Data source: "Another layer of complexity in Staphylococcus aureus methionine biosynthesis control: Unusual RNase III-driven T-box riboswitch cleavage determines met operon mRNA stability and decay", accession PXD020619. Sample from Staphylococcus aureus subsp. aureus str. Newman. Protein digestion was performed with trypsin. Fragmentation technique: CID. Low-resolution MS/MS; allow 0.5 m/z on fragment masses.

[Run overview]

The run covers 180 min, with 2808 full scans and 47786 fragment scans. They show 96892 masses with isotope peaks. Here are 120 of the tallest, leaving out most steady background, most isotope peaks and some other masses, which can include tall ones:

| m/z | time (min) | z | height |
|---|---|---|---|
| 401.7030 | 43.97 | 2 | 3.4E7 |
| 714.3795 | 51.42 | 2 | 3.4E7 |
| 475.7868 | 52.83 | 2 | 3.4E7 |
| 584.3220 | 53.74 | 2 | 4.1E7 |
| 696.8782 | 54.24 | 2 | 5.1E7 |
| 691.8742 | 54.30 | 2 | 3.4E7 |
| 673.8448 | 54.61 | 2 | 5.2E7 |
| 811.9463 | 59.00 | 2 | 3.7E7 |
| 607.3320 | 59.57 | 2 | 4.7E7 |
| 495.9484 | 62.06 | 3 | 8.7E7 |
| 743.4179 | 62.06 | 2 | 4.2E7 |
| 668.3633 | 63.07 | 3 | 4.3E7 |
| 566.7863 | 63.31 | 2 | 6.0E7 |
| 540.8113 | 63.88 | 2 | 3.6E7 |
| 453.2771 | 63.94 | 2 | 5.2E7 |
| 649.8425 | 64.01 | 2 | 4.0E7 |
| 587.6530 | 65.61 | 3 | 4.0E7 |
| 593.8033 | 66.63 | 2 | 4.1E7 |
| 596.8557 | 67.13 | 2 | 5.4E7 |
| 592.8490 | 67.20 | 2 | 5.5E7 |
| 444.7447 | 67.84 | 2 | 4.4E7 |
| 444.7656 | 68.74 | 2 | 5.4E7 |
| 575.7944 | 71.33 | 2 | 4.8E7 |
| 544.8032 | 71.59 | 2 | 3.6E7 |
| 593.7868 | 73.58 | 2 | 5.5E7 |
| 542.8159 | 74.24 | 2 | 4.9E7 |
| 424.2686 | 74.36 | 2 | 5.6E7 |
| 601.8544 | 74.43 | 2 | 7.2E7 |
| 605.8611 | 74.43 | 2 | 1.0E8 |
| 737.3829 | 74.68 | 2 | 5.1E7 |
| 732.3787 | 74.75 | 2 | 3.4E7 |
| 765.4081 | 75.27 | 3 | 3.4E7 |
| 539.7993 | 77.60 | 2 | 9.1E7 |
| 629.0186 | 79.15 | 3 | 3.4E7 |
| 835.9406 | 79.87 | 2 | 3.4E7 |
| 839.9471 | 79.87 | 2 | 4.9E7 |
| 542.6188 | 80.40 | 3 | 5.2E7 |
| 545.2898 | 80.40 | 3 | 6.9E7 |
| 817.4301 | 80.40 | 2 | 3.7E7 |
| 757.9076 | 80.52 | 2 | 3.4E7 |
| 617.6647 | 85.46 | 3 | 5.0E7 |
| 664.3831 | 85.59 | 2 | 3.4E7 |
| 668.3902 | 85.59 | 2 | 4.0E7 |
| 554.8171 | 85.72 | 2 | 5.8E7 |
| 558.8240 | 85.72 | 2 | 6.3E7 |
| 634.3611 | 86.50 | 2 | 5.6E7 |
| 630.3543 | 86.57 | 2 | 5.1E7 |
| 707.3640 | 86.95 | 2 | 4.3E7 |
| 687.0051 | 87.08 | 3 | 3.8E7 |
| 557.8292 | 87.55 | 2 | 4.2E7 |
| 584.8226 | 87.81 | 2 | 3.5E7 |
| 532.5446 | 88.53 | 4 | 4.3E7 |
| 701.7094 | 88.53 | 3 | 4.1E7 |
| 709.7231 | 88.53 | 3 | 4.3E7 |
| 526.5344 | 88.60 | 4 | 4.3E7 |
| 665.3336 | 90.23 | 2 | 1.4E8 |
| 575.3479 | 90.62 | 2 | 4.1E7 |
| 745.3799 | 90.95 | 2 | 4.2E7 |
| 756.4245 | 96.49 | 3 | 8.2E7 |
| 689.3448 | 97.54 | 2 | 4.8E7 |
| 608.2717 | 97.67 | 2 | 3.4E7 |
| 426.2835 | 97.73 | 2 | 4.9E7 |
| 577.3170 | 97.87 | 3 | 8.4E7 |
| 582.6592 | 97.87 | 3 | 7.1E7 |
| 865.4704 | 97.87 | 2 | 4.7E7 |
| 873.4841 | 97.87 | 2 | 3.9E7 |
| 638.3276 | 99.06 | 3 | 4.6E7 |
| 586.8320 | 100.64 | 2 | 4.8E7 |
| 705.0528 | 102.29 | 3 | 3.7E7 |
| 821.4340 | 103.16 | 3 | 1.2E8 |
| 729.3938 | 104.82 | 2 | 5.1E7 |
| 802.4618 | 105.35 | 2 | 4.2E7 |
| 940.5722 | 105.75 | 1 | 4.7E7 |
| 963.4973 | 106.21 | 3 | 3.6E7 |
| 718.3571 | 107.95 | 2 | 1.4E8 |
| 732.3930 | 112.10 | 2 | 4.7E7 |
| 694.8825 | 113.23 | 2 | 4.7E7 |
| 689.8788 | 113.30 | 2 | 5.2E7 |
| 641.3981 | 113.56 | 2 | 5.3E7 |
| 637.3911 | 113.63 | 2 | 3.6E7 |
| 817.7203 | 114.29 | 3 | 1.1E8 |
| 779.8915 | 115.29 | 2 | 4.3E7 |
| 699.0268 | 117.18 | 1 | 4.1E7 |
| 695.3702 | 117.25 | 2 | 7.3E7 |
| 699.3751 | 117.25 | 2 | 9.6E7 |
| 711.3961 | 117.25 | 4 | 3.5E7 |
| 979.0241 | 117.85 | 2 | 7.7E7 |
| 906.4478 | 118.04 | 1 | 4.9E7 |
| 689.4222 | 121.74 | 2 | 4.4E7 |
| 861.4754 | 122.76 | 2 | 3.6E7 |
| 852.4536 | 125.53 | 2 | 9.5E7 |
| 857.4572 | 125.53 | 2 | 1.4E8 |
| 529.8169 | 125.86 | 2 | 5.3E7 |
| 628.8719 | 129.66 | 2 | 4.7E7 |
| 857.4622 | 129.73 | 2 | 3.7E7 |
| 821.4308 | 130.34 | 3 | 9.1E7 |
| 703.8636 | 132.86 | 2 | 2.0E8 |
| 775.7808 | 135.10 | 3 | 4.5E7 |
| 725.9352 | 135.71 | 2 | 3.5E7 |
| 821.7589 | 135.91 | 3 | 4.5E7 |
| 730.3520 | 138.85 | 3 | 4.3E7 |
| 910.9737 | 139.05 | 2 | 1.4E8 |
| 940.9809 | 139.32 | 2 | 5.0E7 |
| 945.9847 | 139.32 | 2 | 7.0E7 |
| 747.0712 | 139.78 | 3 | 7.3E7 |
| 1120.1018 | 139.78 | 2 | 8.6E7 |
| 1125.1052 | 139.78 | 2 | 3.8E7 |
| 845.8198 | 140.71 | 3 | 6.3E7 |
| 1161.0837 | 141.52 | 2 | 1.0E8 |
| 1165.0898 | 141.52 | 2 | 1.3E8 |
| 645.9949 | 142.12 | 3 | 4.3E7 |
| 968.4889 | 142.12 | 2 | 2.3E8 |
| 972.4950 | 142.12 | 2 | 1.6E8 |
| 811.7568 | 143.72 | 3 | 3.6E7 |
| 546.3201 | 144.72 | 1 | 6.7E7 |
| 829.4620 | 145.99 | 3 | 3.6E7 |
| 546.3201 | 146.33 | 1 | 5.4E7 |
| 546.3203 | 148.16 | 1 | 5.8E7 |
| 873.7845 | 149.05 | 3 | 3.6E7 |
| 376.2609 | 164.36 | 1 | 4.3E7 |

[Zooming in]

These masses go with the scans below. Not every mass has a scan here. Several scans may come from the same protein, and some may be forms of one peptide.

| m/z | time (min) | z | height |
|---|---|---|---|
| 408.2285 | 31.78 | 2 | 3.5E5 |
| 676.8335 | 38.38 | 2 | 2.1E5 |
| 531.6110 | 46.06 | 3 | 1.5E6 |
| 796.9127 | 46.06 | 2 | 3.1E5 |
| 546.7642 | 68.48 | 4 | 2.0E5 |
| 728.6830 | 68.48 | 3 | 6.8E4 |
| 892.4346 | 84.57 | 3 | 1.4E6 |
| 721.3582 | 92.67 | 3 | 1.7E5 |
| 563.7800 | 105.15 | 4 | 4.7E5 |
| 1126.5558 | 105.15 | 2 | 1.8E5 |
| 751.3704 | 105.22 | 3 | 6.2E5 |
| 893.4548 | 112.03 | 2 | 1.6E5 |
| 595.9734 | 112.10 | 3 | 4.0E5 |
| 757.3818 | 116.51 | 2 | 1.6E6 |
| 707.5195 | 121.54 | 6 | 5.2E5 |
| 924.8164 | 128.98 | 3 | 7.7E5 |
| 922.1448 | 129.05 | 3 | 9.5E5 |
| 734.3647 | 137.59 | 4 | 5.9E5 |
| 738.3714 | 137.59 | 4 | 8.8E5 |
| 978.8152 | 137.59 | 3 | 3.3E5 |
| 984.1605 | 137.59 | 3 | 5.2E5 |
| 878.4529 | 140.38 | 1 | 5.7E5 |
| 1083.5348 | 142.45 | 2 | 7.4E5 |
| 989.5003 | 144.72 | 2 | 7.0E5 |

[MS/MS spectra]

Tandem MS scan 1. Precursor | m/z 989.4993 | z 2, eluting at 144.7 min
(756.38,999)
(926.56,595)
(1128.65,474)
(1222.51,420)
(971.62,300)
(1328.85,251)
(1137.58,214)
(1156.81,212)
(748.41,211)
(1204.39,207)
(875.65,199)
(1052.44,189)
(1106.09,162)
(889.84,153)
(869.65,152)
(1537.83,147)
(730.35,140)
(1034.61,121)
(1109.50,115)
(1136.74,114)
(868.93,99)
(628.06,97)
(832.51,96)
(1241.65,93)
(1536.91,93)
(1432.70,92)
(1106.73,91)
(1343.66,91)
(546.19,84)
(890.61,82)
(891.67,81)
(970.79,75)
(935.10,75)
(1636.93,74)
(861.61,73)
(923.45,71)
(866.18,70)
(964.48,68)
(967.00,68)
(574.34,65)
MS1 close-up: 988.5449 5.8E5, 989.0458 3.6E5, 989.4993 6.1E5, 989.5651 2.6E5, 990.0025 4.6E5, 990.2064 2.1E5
Matched peaks: y4+ = 546.19 | y6+ +PI = 756.38 | y7+ +I = 869.65 | y8+ +G = 926.56 | y10+ +MA = 1128.65 | y11+ +I = 1241.65 | y12+ +S = 1328.85 | b9+ = 1052.44 | b10+ +G = 1109.50 | b11+ +I = 1222.51 | b13+ +PI = 1432.70 | y15-H2O++ = 866.18 | b7-H2O+ = 832.51 | b8-NH3+ = 964.48 | b9-H2O+ = 1034.61
Sequence: DNC[Carbamidomethyl]FISIMAGIPIDYIK[Label:13C(6)15N(2)], very likely, 90%
Source protein: Pyrroline-5-carboxylate reductase (proC, Q99TZ0)

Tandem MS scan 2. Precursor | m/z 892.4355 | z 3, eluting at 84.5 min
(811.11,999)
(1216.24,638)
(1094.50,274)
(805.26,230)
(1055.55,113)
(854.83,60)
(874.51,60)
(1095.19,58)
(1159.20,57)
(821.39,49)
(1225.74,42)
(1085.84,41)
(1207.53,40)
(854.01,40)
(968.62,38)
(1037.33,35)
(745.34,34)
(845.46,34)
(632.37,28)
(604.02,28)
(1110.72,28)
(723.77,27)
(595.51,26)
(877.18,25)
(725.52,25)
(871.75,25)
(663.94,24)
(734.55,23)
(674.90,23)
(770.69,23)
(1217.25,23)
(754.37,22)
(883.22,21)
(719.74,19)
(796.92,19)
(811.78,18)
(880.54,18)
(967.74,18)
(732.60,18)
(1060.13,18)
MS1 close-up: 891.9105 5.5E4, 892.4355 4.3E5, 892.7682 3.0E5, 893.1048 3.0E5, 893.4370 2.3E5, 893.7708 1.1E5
Matched peaks: y6+ = 734.55 | y7+ +S = 821.39 | y8+ +F = 968.62 | y9+ +S = 1055.55 | y11+ +GI = 1225.74 | y12++ +T = 663.94 | y16++ = 854.01 | y21++ = 1110.72 | y23++ +PN = 1216.24 | b16++ = 811.11 | b21++ = 1085.84 | y23-H2O+++ = 805.26 | b7-NH3+ = 725.52
Sequence: IMPNTNAQVGHSVTGISFSNNFDPK, near certain, 99%
Source protein: Pyrroline-5-carboxylate reductase (proC, Q99TZ0)

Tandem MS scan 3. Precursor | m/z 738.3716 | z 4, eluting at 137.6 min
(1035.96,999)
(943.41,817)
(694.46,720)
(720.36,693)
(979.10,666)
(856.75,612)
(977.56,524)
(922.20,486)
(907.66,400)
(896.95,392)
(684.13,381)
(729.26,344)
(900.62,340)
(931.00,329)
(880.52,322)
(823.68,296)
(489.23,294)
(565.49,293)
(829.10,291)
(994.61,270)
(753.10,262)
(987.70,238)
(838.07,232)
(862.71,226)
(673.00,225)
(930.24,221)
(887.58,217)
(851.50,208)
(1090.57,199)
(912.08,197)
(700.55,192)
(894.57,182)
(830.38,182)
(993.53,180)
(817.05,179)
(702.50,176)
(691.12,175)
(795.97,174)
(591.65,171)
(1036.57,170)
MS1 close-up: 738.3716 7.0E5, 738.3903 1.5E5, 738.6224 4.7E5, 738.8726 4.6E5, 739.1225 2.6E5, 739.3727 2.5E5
Matched peaks: y5+ = 565.49 | y6+ +E = 694.46 | y7+ +W = 880.52 | y8+ +N = 994.61 | y14++ = 838.07 | y15++ +V = 887.58 | y16++ +S = 931.00 | y17++ +I = 987.70 | b7+ = 830.38 | b8+ +F = 977.56 | b9+ +I = 1090.57 | b16++ = 943.41 | b17++ +A = 979.10 | b18++ +N = 1035.96 | b23+++ = 900.62 | b14++ or y14-H2O++ = 829.10
Sequence: SIFHVMDFISVDK[Label:13C(6)15N(2)]ENDANWETVLPK[Label:13C(6)15N(2)], near certain, 99%
Source protein: Uncharacterized protein (NWMN_1341, A0A0H3KCR3)

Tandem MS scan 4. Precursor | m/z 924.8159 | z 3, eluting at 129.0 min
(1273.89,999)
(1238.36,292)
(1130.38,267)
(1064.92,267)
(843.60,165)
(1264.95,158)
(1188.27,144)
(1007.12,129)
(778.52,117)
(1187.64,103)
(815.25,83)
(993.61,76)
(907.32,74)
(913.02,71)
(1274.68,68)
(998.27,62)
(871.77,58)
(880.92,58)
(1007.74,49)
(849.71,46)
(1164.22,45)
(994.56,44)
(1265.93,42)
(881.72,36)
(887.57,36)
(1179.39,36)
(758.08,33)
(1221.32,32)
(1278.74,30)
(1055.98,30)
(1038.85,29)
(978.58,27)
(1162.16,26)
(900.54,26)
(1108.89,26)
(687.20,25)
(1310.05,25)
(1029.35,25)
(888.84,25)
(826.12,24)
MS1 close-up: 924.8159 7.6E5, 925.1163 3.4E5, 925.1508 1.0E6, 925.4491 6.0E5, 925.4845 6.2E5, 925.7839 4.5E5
Matched peaks: y7+ = 778.52 | y9+ +SQ = 993.61 | y14++ = 758.08 | y15++ +N = 815.25 | y16++ +L = 871.77 | y18++ +TL = 978.58 | y19++ +G = 1007.12 | y20++ +D = 1064.92 | y21++ +M = 1130.38 | y22++ +D = 1187.64 | y23++ +T = 1238.36 | y24++ +A = 1273.89 | y24-H2O+++ = 843.60 | y24-H2O++ or y24-NH3++ = 1264.95 | y9+ isotope = 994.56
Sequence: LIATDMDGTLLNAAHEISQPNIDAIK[Label:13C(6)15N(2)], near certain, 99%
Source protein: Hydrolase, haloacid dehalogenase-like protein (NWMN_0521, A0A0H3KEM4)

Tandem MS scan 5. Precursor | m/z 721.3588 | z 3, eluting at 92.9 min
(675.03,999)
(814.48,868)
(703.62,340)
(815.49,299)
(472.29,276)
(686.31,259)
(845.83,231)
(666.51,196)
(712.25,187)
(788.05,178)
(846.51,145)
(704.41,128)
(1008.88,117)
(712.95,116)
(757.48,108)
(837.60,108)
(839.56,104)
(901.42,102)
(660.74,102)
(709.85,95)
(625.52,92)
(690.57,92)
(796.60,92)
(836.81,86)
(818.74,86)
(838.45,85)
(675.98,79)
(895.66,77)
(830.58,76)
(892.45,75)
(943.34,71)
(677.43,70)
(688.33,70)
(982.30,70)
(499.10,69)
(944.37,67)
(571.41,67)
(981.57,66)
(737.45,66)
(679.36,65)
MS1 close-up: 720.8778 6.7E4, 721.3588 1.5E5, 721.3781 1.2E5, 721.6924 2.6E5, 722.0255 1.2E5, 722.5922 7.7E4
Matched peaks: y4+ = 472.29 | y5+ +V = 571.41 | y6+ +D = 686.31 | y7+ +A = 757.48 | y8+ +G = 814.48 | b8+ = 901.42 | b11++ +FSN = 625.52 | b12++ +V = 675.03 | b13++ +G = 703.62 | b15++ +AD = 796.60 | b16++ +V = 845.83 | y8+ isotope = 815.49
Sequence: KMNPEGMIFSNVGADVPVEK, near certain, 99%
Source protein: Isopentenyl-diphosphate delta-isomerase (fni, A6QJI7)

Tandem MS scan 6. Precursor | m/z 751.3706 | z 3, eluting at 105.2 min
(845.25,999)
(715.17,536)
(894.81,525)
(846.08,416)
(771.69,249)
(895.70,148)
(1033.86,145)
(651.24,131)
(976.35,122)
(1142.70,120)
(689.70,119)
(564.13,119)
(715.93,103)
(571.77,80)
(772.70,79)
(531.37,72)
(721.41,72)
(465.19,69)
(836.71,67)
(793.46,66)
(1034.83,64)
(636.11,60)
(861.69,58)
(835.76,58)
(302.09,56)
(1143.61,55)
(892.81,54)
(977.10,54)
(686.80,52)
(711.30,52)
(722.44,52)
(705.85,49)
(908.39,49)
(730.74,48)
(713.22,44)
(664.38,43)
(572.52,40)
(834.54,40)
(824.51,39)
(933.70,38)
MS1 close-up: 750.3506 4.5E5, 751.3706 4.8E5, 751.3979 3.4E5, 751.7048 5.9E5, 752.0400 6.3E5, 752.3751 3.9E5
Matched peaks: y5+ = 531.37 | y7+ +FD = 793.46 | y8+ +D = 908.39 | y10+ +PH = 1142.70 | y10++ = 571.77 | y13++ +GTK = 715.17 | y14++ +L = 771.69 | y15++ +F = 845.25 | y16++ +V = 894.81 | y17++ +Y = 976.35 | y17+++ = 651.24 | y18++ +D = 1033.86 | y18+++ = 689.70 | b3+ +DAD = 302.09 | b4+ +Y = 465.19 | b6+ +VF = 711.30 | b7+ +L = 824.51 | y13-H2O++ = 705.85 | b13-H2O++ = 721.41 | b5+ or y15+++ = 564.13 | y10+ isotope = 1143.61
Sequence: DADYVFLGTKPHDFDALATR, near certain, 99%
Source protein: Pyrroline-5-carboxylate reductase (proC, Q99TZ0)

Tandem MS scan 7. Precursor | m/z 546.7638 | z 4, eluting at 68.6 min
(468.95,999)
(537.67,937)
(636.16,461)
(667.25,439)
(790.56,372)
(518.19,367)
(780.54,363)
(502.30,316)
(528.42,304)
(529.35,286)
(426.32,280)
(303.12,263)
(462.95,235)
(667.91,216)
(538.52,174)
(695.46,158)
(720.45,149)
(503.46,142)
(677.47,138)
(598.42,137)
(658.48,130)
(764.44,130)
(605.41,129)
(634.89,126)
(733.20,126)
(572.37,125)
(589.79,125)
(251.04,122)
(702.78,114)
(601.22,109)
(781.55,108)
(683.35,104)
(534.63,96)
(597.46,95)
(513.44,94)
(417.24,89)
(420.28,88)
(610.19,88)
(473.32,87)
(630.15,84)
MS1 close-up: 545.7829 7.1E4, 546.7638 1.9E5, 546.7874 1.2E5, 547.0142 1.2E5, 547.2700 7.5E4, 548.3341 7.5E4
Matched peaks: y4+ = 420.28 | y6+ +GQ = 605.41 | y7+ +D = 720.45 | y8++ +M = 426.32 | y11++ +LVD = 589.79 | y13+++ +PE = 468.95 | y17+++ = 636.16 | b4+ = 528.42 | b6+ +DH = 780.54 | b10++ = 610.19 | b11++ +D = 667.25 | b12++ +M = 733.20 | b13++ +D = 790.56 | b11-H2O++ or b17+++ = 658.48 | b6+ isotope = 781.55
Sequence: DYLK[Label:13C(6)15N(2)]DHPELVDMDGQHAGK[Label:13C(6)15N(2)], near certain, 99%
Source protein: tRNA (guanine-N(7)-)-methyltransferase (trmB, A6QHT1)

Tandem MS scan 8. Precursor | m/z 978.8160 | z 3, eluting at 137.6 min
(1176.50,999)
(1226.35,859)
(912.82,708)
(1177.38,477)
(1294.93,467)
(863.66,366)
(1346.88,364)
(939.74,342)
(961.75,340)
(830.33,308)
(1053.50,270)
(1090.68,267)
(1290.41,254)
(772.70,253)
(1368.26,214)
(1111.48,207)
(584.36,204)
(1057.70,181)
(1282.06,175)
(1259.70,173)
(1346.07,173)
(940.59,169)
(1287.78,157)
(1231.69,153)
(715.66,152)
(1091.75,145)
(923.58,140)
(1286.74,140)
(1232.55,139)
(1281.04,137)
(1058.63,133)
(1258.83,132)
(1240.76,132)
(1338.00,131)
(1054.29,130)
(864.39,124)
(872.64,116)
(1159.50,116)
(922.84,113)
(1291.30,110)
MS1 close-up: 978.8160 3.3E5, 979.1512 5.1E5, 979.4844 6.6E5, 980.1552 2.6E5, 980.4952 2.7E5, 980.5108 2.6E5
Matched peaks: y7+ = 872.64 | y9+ +AN = 1057.70 | y11+ +ND = 1286.74 | y13++ +KE = 772.70 | y16++ +SVD = 922.84 | y18++ +FI = 1053.50 | y20++ +MD = 1176.50 | b5+ = 584.36 | b9+ = 1090.68 | b16++ = 939.74 | b23++ = 1346.07 | b11-H2O+ = 1258.83 | y14++ or b7+ = 830.33 | y9+ isotope = 1058.63 | b9+ isotope = 1091.75
Sequence: SIFHVMDFISVDKENDANWETVLPK, very likely, 90%
Source protein: Uncharacterized protein (NWMN_1341, A0A0H3KCR3)

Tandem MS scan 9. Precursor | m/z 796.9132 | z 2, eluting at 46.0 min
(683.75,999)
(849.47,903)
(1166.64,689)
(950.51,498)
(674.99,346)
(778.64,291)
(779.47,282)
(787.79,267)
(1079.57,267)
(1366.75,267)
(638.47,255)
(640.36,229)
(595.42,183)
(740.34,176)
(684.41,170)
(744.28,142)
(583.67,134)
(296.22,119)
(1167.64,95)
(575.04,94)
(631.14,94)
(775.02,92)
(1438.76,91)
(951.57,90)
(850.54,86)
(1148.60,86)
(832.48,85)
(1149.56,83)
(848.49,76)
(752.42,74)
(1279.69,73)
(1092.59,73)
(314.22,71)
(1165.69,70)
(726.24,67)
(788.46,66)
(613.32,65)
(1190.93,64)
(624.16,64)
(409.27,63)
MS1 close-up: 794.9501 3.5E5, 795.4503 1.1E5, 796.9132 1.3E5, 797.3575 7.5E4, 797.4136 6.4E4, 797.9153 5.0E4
Matched peaks: y5+ = 638.47 | y6+ +N = 752.42 | y7+ +P = 849.47 | y8+ +T = 950.51 | y9+ +E = 1079.57 | y10+ +S = 1166.64 | y11++ +I = 640.36 | y12+ +S = 1366.75 | y12++ = 683.75 | y13++ +I = 740.34 | b3+ +IIS = 314.22 | b10+ = 1092.59 | b13+ +NTM = 1438.76 | y7-NH3+ = 832.48 | y10-H2O+ = 1148.60 | y10-H2O++ = 575.04 | y12-H2O++ = 674.99 | b3-H2O+ = 296.22 | b4-H2O+ = 409.27 | parent-H2O++ = 787.79 | y7+ isotope = 850.54 | y8+ isotope = 951.57 | y10+ isotope = 1167.64
Sequence: IISISETPNHNTMK[Label:13C(6)15N(2)], near certain, 99%
Source protein: Uncharacterized protein (NWMN_1341, A0A0H3KCR3)

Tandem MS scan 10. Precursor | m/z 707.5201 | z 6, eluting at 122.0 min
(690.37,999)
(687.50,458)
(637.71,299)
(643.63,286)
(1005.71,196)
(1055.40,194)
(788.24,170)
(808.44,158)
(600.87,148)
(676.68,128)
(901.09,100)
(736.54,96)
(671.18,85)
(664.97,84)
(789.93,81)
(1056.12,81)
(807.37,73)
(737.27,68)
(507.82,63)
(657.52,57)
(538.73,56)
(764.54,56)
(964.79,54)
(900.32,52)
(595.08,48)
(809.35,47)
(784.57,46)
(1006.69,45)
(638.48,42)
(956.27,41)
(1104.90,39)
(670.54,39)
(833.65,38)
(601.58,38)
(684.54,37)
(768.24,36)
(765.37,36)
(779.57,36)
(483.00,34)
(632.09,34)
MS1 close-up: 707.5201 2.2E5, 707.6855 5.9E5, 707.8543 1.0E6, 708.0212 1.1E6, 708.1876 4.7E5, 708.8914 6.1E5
Matched peaks: y6+ = 737.27 | y14++ = 779.57 | b13++ = 789.93
Sequence: QQLEC[Carbamidomethyl]QNPVAR[Label:13C(6)15N(4)]IMPNTNAQVGHSVTGISFSNNFDPK[Label:13C(6)15N(2)]SK[Label:13C(6)15N(2)], toss-up, 60%
Source protein: Pyrroline-5-carboxylate reductase (proC, Q99TZ0), if the peptide is right

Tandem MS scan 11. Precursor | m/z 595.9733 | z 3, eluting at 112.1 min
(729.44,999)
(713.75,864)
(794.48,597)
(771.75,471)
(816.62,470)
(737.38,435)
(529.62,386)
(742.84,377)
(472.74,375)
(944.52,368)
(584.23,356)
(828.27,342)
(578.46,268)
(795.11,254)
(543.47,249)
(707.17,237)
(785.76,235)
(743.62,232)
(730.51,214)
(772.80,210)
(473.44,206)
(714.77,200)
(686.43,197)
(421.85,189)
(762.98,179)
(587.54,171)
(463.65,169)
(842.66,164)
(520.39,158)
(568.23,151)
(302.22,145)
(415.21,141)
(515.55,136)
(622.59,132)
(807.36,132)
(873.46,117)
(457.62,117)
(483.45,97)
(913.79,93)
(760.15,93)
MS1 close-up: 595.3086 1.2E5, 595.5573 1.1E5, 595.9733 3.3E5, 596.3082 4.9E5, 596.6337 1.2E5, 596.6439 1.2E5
Matched peaks: y2+ +FK[Label:13C(6)15N(2)] = 302.22 | y3+ +L = 415.21 | y4+ +Q = 543.47 | y5+ +W = 729.44 | y6+ +I = 842.66 | y6++ = 421.85 | y7+ +A = 913.79 | y7++ = 457.62 | b7+ = 873.46 | b8+ +A = 944.52 | b8++ = 472.74 | b9++ +I = 529.62 | b10++ +W = 622.59 | b11++ +Q = 686.43 | b12++ +L = 742.84 | b13++ +F = 816.62 | b9-H2O++ = 520.39 | y5+ isotope = 730.51
Sequence: VNHYETEAIWQLFK[Label:13C(6)15N(2)], near certain, 99%
Source protein: Threonylcarbamoyladenosine tRNA methylthiotransferase MtaB (NWMN_1479, A0A0H3K8E8)

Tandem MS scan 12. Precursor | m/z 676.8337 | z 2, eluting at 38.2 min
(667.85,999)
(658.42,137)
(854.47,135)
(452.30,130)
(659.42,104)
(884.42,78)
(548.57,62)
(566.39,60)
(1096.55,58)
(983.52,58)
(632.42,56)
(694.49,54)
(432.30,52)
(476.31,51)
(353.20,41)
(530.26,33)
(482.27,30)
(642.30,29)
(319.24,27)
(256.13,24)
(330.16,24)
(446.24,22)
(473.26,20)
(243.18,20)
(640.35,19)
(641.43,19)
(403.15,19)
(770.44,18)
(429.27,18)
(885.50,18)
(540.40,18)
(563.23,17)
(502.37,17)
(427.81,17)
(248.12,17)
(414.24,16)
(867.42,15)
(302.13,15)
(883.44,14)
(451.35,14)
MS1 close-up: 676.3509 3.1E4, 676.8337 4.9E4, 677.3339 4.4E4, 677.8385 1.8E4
Matched peaks: y2+ +AR[Label:13C(6)15N(4)] = 256.13 | y4+ +PV = 452.30 | y5+ +N = 566.39 | y6+ +Q = 694.49 | y7+ +C[Carbamidomethyl] = 854.47 | y8+ +E = 983.52 | y9+ +L = 1096.55 | b3-NH3+ = 353.20 | b4-NH3+ = 482.27 | b5-NH3+ = 642.30 | b7-H2O+ = 883.44 | b7-NH3+ = 884.42 | parent-H2O++ = 667.85 | b7-NH3+ isotope = 885.50
Sequence: QQLEC[Carbamidomethyl]QNPVAR[Label:13C(6)15N(4)], near certain, 99%
Source protein: Pyrroline-5-carboxylate reductase (proC, Q99TZ0)

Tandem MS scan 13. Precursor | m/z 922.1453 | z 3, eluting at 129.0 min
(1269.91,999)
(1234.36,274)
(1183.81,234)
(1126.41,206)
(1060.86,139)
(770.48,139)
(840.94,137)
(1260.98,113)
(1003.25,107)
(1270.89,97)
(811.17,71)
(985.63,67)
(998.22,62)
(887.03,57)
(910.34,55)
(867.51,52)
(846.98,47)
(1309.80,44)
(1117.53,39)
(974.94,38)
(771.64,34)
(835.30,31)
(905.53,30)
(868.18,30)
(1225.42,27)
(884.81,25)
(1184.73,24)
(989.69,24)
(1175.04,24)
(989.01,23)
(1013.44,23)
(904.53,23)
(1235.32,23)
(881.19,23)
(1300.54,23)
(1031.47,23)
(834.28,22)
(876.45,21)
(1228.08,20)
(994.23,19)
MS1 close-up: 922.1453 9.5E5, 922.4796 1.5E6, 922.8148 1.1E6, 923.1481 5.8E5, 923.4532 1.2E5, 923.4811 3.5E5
Relative to scan 4, the neutral mass is about 8.01 Da lighter. Shifted by that mass, divided by the ion's charge: that scan's y7+ to 770.48, y9+ to 985.63, y16++ to 867.51, y19++ to 1003.25, y20++ to 1060.86.
Matched peaks: y7+ = 770.48 | y9+ +SQ = 985.63 | y16++ = 867.51 | y19++ +GTL = 1003.25 | y20++ +D = 1060.86 | y21++ +M = 1126.41 | y22++ +D = 1183.81 | y23++ +T = 1234.36 | y24++ +A = 1269.91 | b10+ = 1031.47 | b19++ = 998.22 | b25++ = 1309.80 | y24-H2O+++ = 840.94 | y24-H2O++ or y24-NH3++ = 1260.98 | y7+ isotope = 771.64
Sequence: LIATDMDGTLLNAAHEISQPNIDAIK, near certain, 99%
Source protein: Hydrolase, haloacid dehalogenase-like protein (NWMN_0521, A0A0H3KEM4)

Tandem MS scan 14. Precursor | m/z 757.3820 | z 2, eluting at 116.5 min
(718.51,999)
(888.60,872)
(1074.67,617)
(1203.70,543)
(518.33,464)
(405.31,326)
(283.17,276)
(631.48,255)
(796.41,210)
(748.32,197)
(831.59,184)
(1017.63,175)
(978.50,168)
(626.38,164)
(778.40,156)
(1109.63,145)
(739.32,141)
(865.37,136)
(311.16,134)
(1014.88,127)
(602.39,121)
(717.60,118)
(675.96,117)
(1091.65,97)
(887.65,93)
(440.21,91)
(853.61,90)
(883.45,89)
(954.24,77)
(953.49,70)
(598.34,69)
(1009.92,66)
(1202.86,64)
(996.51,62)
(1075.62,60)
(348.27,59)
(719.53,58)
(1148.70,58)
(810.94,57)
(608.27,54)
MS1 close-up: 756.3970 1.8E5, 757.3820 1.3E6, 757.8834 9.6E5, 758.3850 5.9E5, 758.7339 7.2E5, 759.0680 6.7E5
Matched peaks: none made
Sequence: no reliable match

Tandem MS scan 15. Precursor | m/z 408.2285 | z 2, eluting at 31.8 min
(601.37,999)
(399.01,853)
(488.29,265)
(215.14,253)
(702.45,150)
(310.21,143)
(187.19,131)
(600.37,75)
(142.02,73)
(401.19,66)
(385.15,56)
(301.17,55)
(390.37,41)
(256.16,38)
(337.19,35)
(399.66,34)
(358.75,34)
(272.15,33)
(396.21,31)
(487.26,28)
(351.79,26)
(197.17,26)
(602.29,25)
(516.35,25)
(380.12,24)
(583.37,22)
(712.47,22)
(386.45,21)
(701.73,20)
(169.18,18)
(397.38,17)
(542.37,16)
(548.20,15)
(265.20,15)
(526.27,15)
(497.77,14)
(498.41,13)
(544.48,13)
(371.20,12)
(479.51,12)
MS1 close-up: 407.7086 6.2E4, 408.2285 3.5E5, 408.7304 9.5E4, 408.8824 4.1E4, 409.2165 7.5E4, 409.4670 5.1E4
Matched peaks: y2+ +SR[Label:13C(6)15N(4)] = 272.15 | y3+ +E = 401.19 | y4+ +S = 488.29 | y5+ +L = 601.37 | y5++ = 301.17 | y6+ +T = 702.45 | y6++ = 351.79 | b2+ +IT = 215.14 | y5-H2O+ = 583.37 | b2-H2O+ = 197.17 | b3-H2O+ = 310.21 | b5-H2O+ = 526.27 | a2+ = 187.19 | a5+ = 516.35 | parent-H2O++ = 399.01 | y5+ isotope = 602.29
Sequence: ITLSESR[Label:13C(6)15N(4)], near certain, 99%
Source protein: Uncharacterized protein (NWMN_1341, A0A0H3KCR3)

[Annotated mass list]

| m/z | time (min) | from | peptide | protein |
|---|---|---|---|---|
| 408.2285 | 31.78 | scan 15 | ITLSESR[Label:13C(6)15N(4)] | Uncharacterized protein (A0A0H3KCR3) |
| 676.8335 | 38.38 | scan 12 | QQLEC[Carbamidomethyl]QNPVAR[Label:13C(6)15N(4)] | proC |
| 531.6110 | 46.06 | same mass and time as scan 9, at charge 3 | IISISETPNHNTMK[Label:13C(6)15N(2)] | Uncharacterized protein (A0A0H3KCR3) |
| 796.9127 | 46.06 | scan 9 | IISISETPNHNTMK[Label:13C(6)15N(2)] | Uncharacterized protein (A0A0H3KCR3) |
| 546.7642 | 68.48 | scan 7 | DYLK[Label:13C(6)15N(2)]DHPELVDMDGQHAGK[Label:13C(6)15N(2)] | trmB |
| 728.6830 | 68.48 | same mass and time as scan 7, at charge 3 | DYLK[Label:13C(6)15N(2)]DHPELVDMDGQHAGK[Label:13C(6)15N(2)] | trmB |
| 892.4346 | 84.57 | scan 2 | IMPNTNAQVGHSVTGISFSNNFDPK | proC |
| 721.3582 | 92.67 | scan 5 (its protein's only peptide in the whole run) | KMNPEGMIFSNVGADVPVEK | fni (rests on one peptide) |
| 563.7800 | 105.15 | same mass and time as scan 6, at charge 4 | DADYVFLGTKPHDFDALATR | proC |
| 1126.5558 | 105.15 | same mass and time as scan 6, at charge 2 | DADYVFLGTKPHDFDALATR | proC |
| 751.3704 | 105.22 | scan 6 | DADYVFLGTKPHDFDALATR | proC |
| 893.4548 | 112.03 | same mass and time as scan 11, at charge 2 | VNHYETEAIWQLFK[Label:13C(6)15N(2)] | Threonylcarbamoyladenosine tRNA methylthiotransferase MtaB (A0A0H3K8E8) |
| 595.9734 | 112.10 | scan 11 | VNHYETEAIWQLFK[Label:13C(6)15N(2)] | Threonylcarbamoyladenosine tRNA methylthiotransferase MtaB (A0A0H3K8E8) |
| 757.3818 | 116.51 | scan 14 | unassigned | - |
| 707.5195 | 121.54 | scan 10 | QQLEC[Carbamidomethyl]QNPVAR[Label:13C(6)15N(4)]IMPNTNAQVGHSVTGISFSNNFDPK[Label:13C(6)15N(2)]SK[Label:13C(6)15N(2)] (uncertain) | proC, if the peptide is right |
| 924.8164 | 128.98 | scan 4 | LIATDMDGTLLNAAHEISQPNIDAIK[Label:13C(6)15N(2)] | Hydrolase, haloacid dehalogenase-like protein (A0A0H3KEM4) |
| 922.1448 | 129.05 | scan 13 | LIATDMDGTLLNAAHEISQPNIDAIK | Hydrolase, haloacid dehalogenase-like protein (A0A0H3KEM4) |
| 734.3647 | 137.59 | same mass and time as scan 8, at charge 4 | SIFHVMDFISVDKENDANWETVLPK | Uncharacterized protein (A0A0H3KCR3) |
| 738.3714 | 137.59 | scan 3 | SIFHVMDFISVDK[Label:13C(6)15N(2)]ENDANWETVLPK[Label:13C(6)15N(2)] | Uncharacterized protein (A0A0H3KCR3) |
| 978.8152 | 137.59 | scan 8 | SIFHVMDFISVDKENDANWETVLPK | Uncharacterized protein (A0A0H3KCR3) |
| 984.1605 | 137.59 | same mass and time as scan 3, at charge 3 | SIFHVMDFISVDK[Label:13C(6)15N(2)]ENDANWETVLPK[Label:13C(6)15N(2)] | Uncharacterized protein (A0A0H3KCR3) |
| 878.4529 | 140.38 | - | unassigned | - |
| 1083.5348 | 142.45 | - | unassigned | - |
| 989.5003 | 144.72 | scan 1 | DNC[Carbamidomethyl]FISIMAGIPIDYIK[Label:13C(6)15N(2)] | proC |

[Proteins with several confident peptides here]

- Scans 1, 2, 6 and 12: 4 peptides of Pyrroline-5-carboxylate reductase (proC, Q99TZ0). These scans cover residues 62-81 and 89-141 of its 271 residues. Scan 10 may belong here too.
- Scans 3, 8, 9 and 15: 3 peptides of Uncharacterized protein (NWMN_1341, A0A0H3KCR3). These scans cover residues 3-23 and 53-77 of its 83 residues.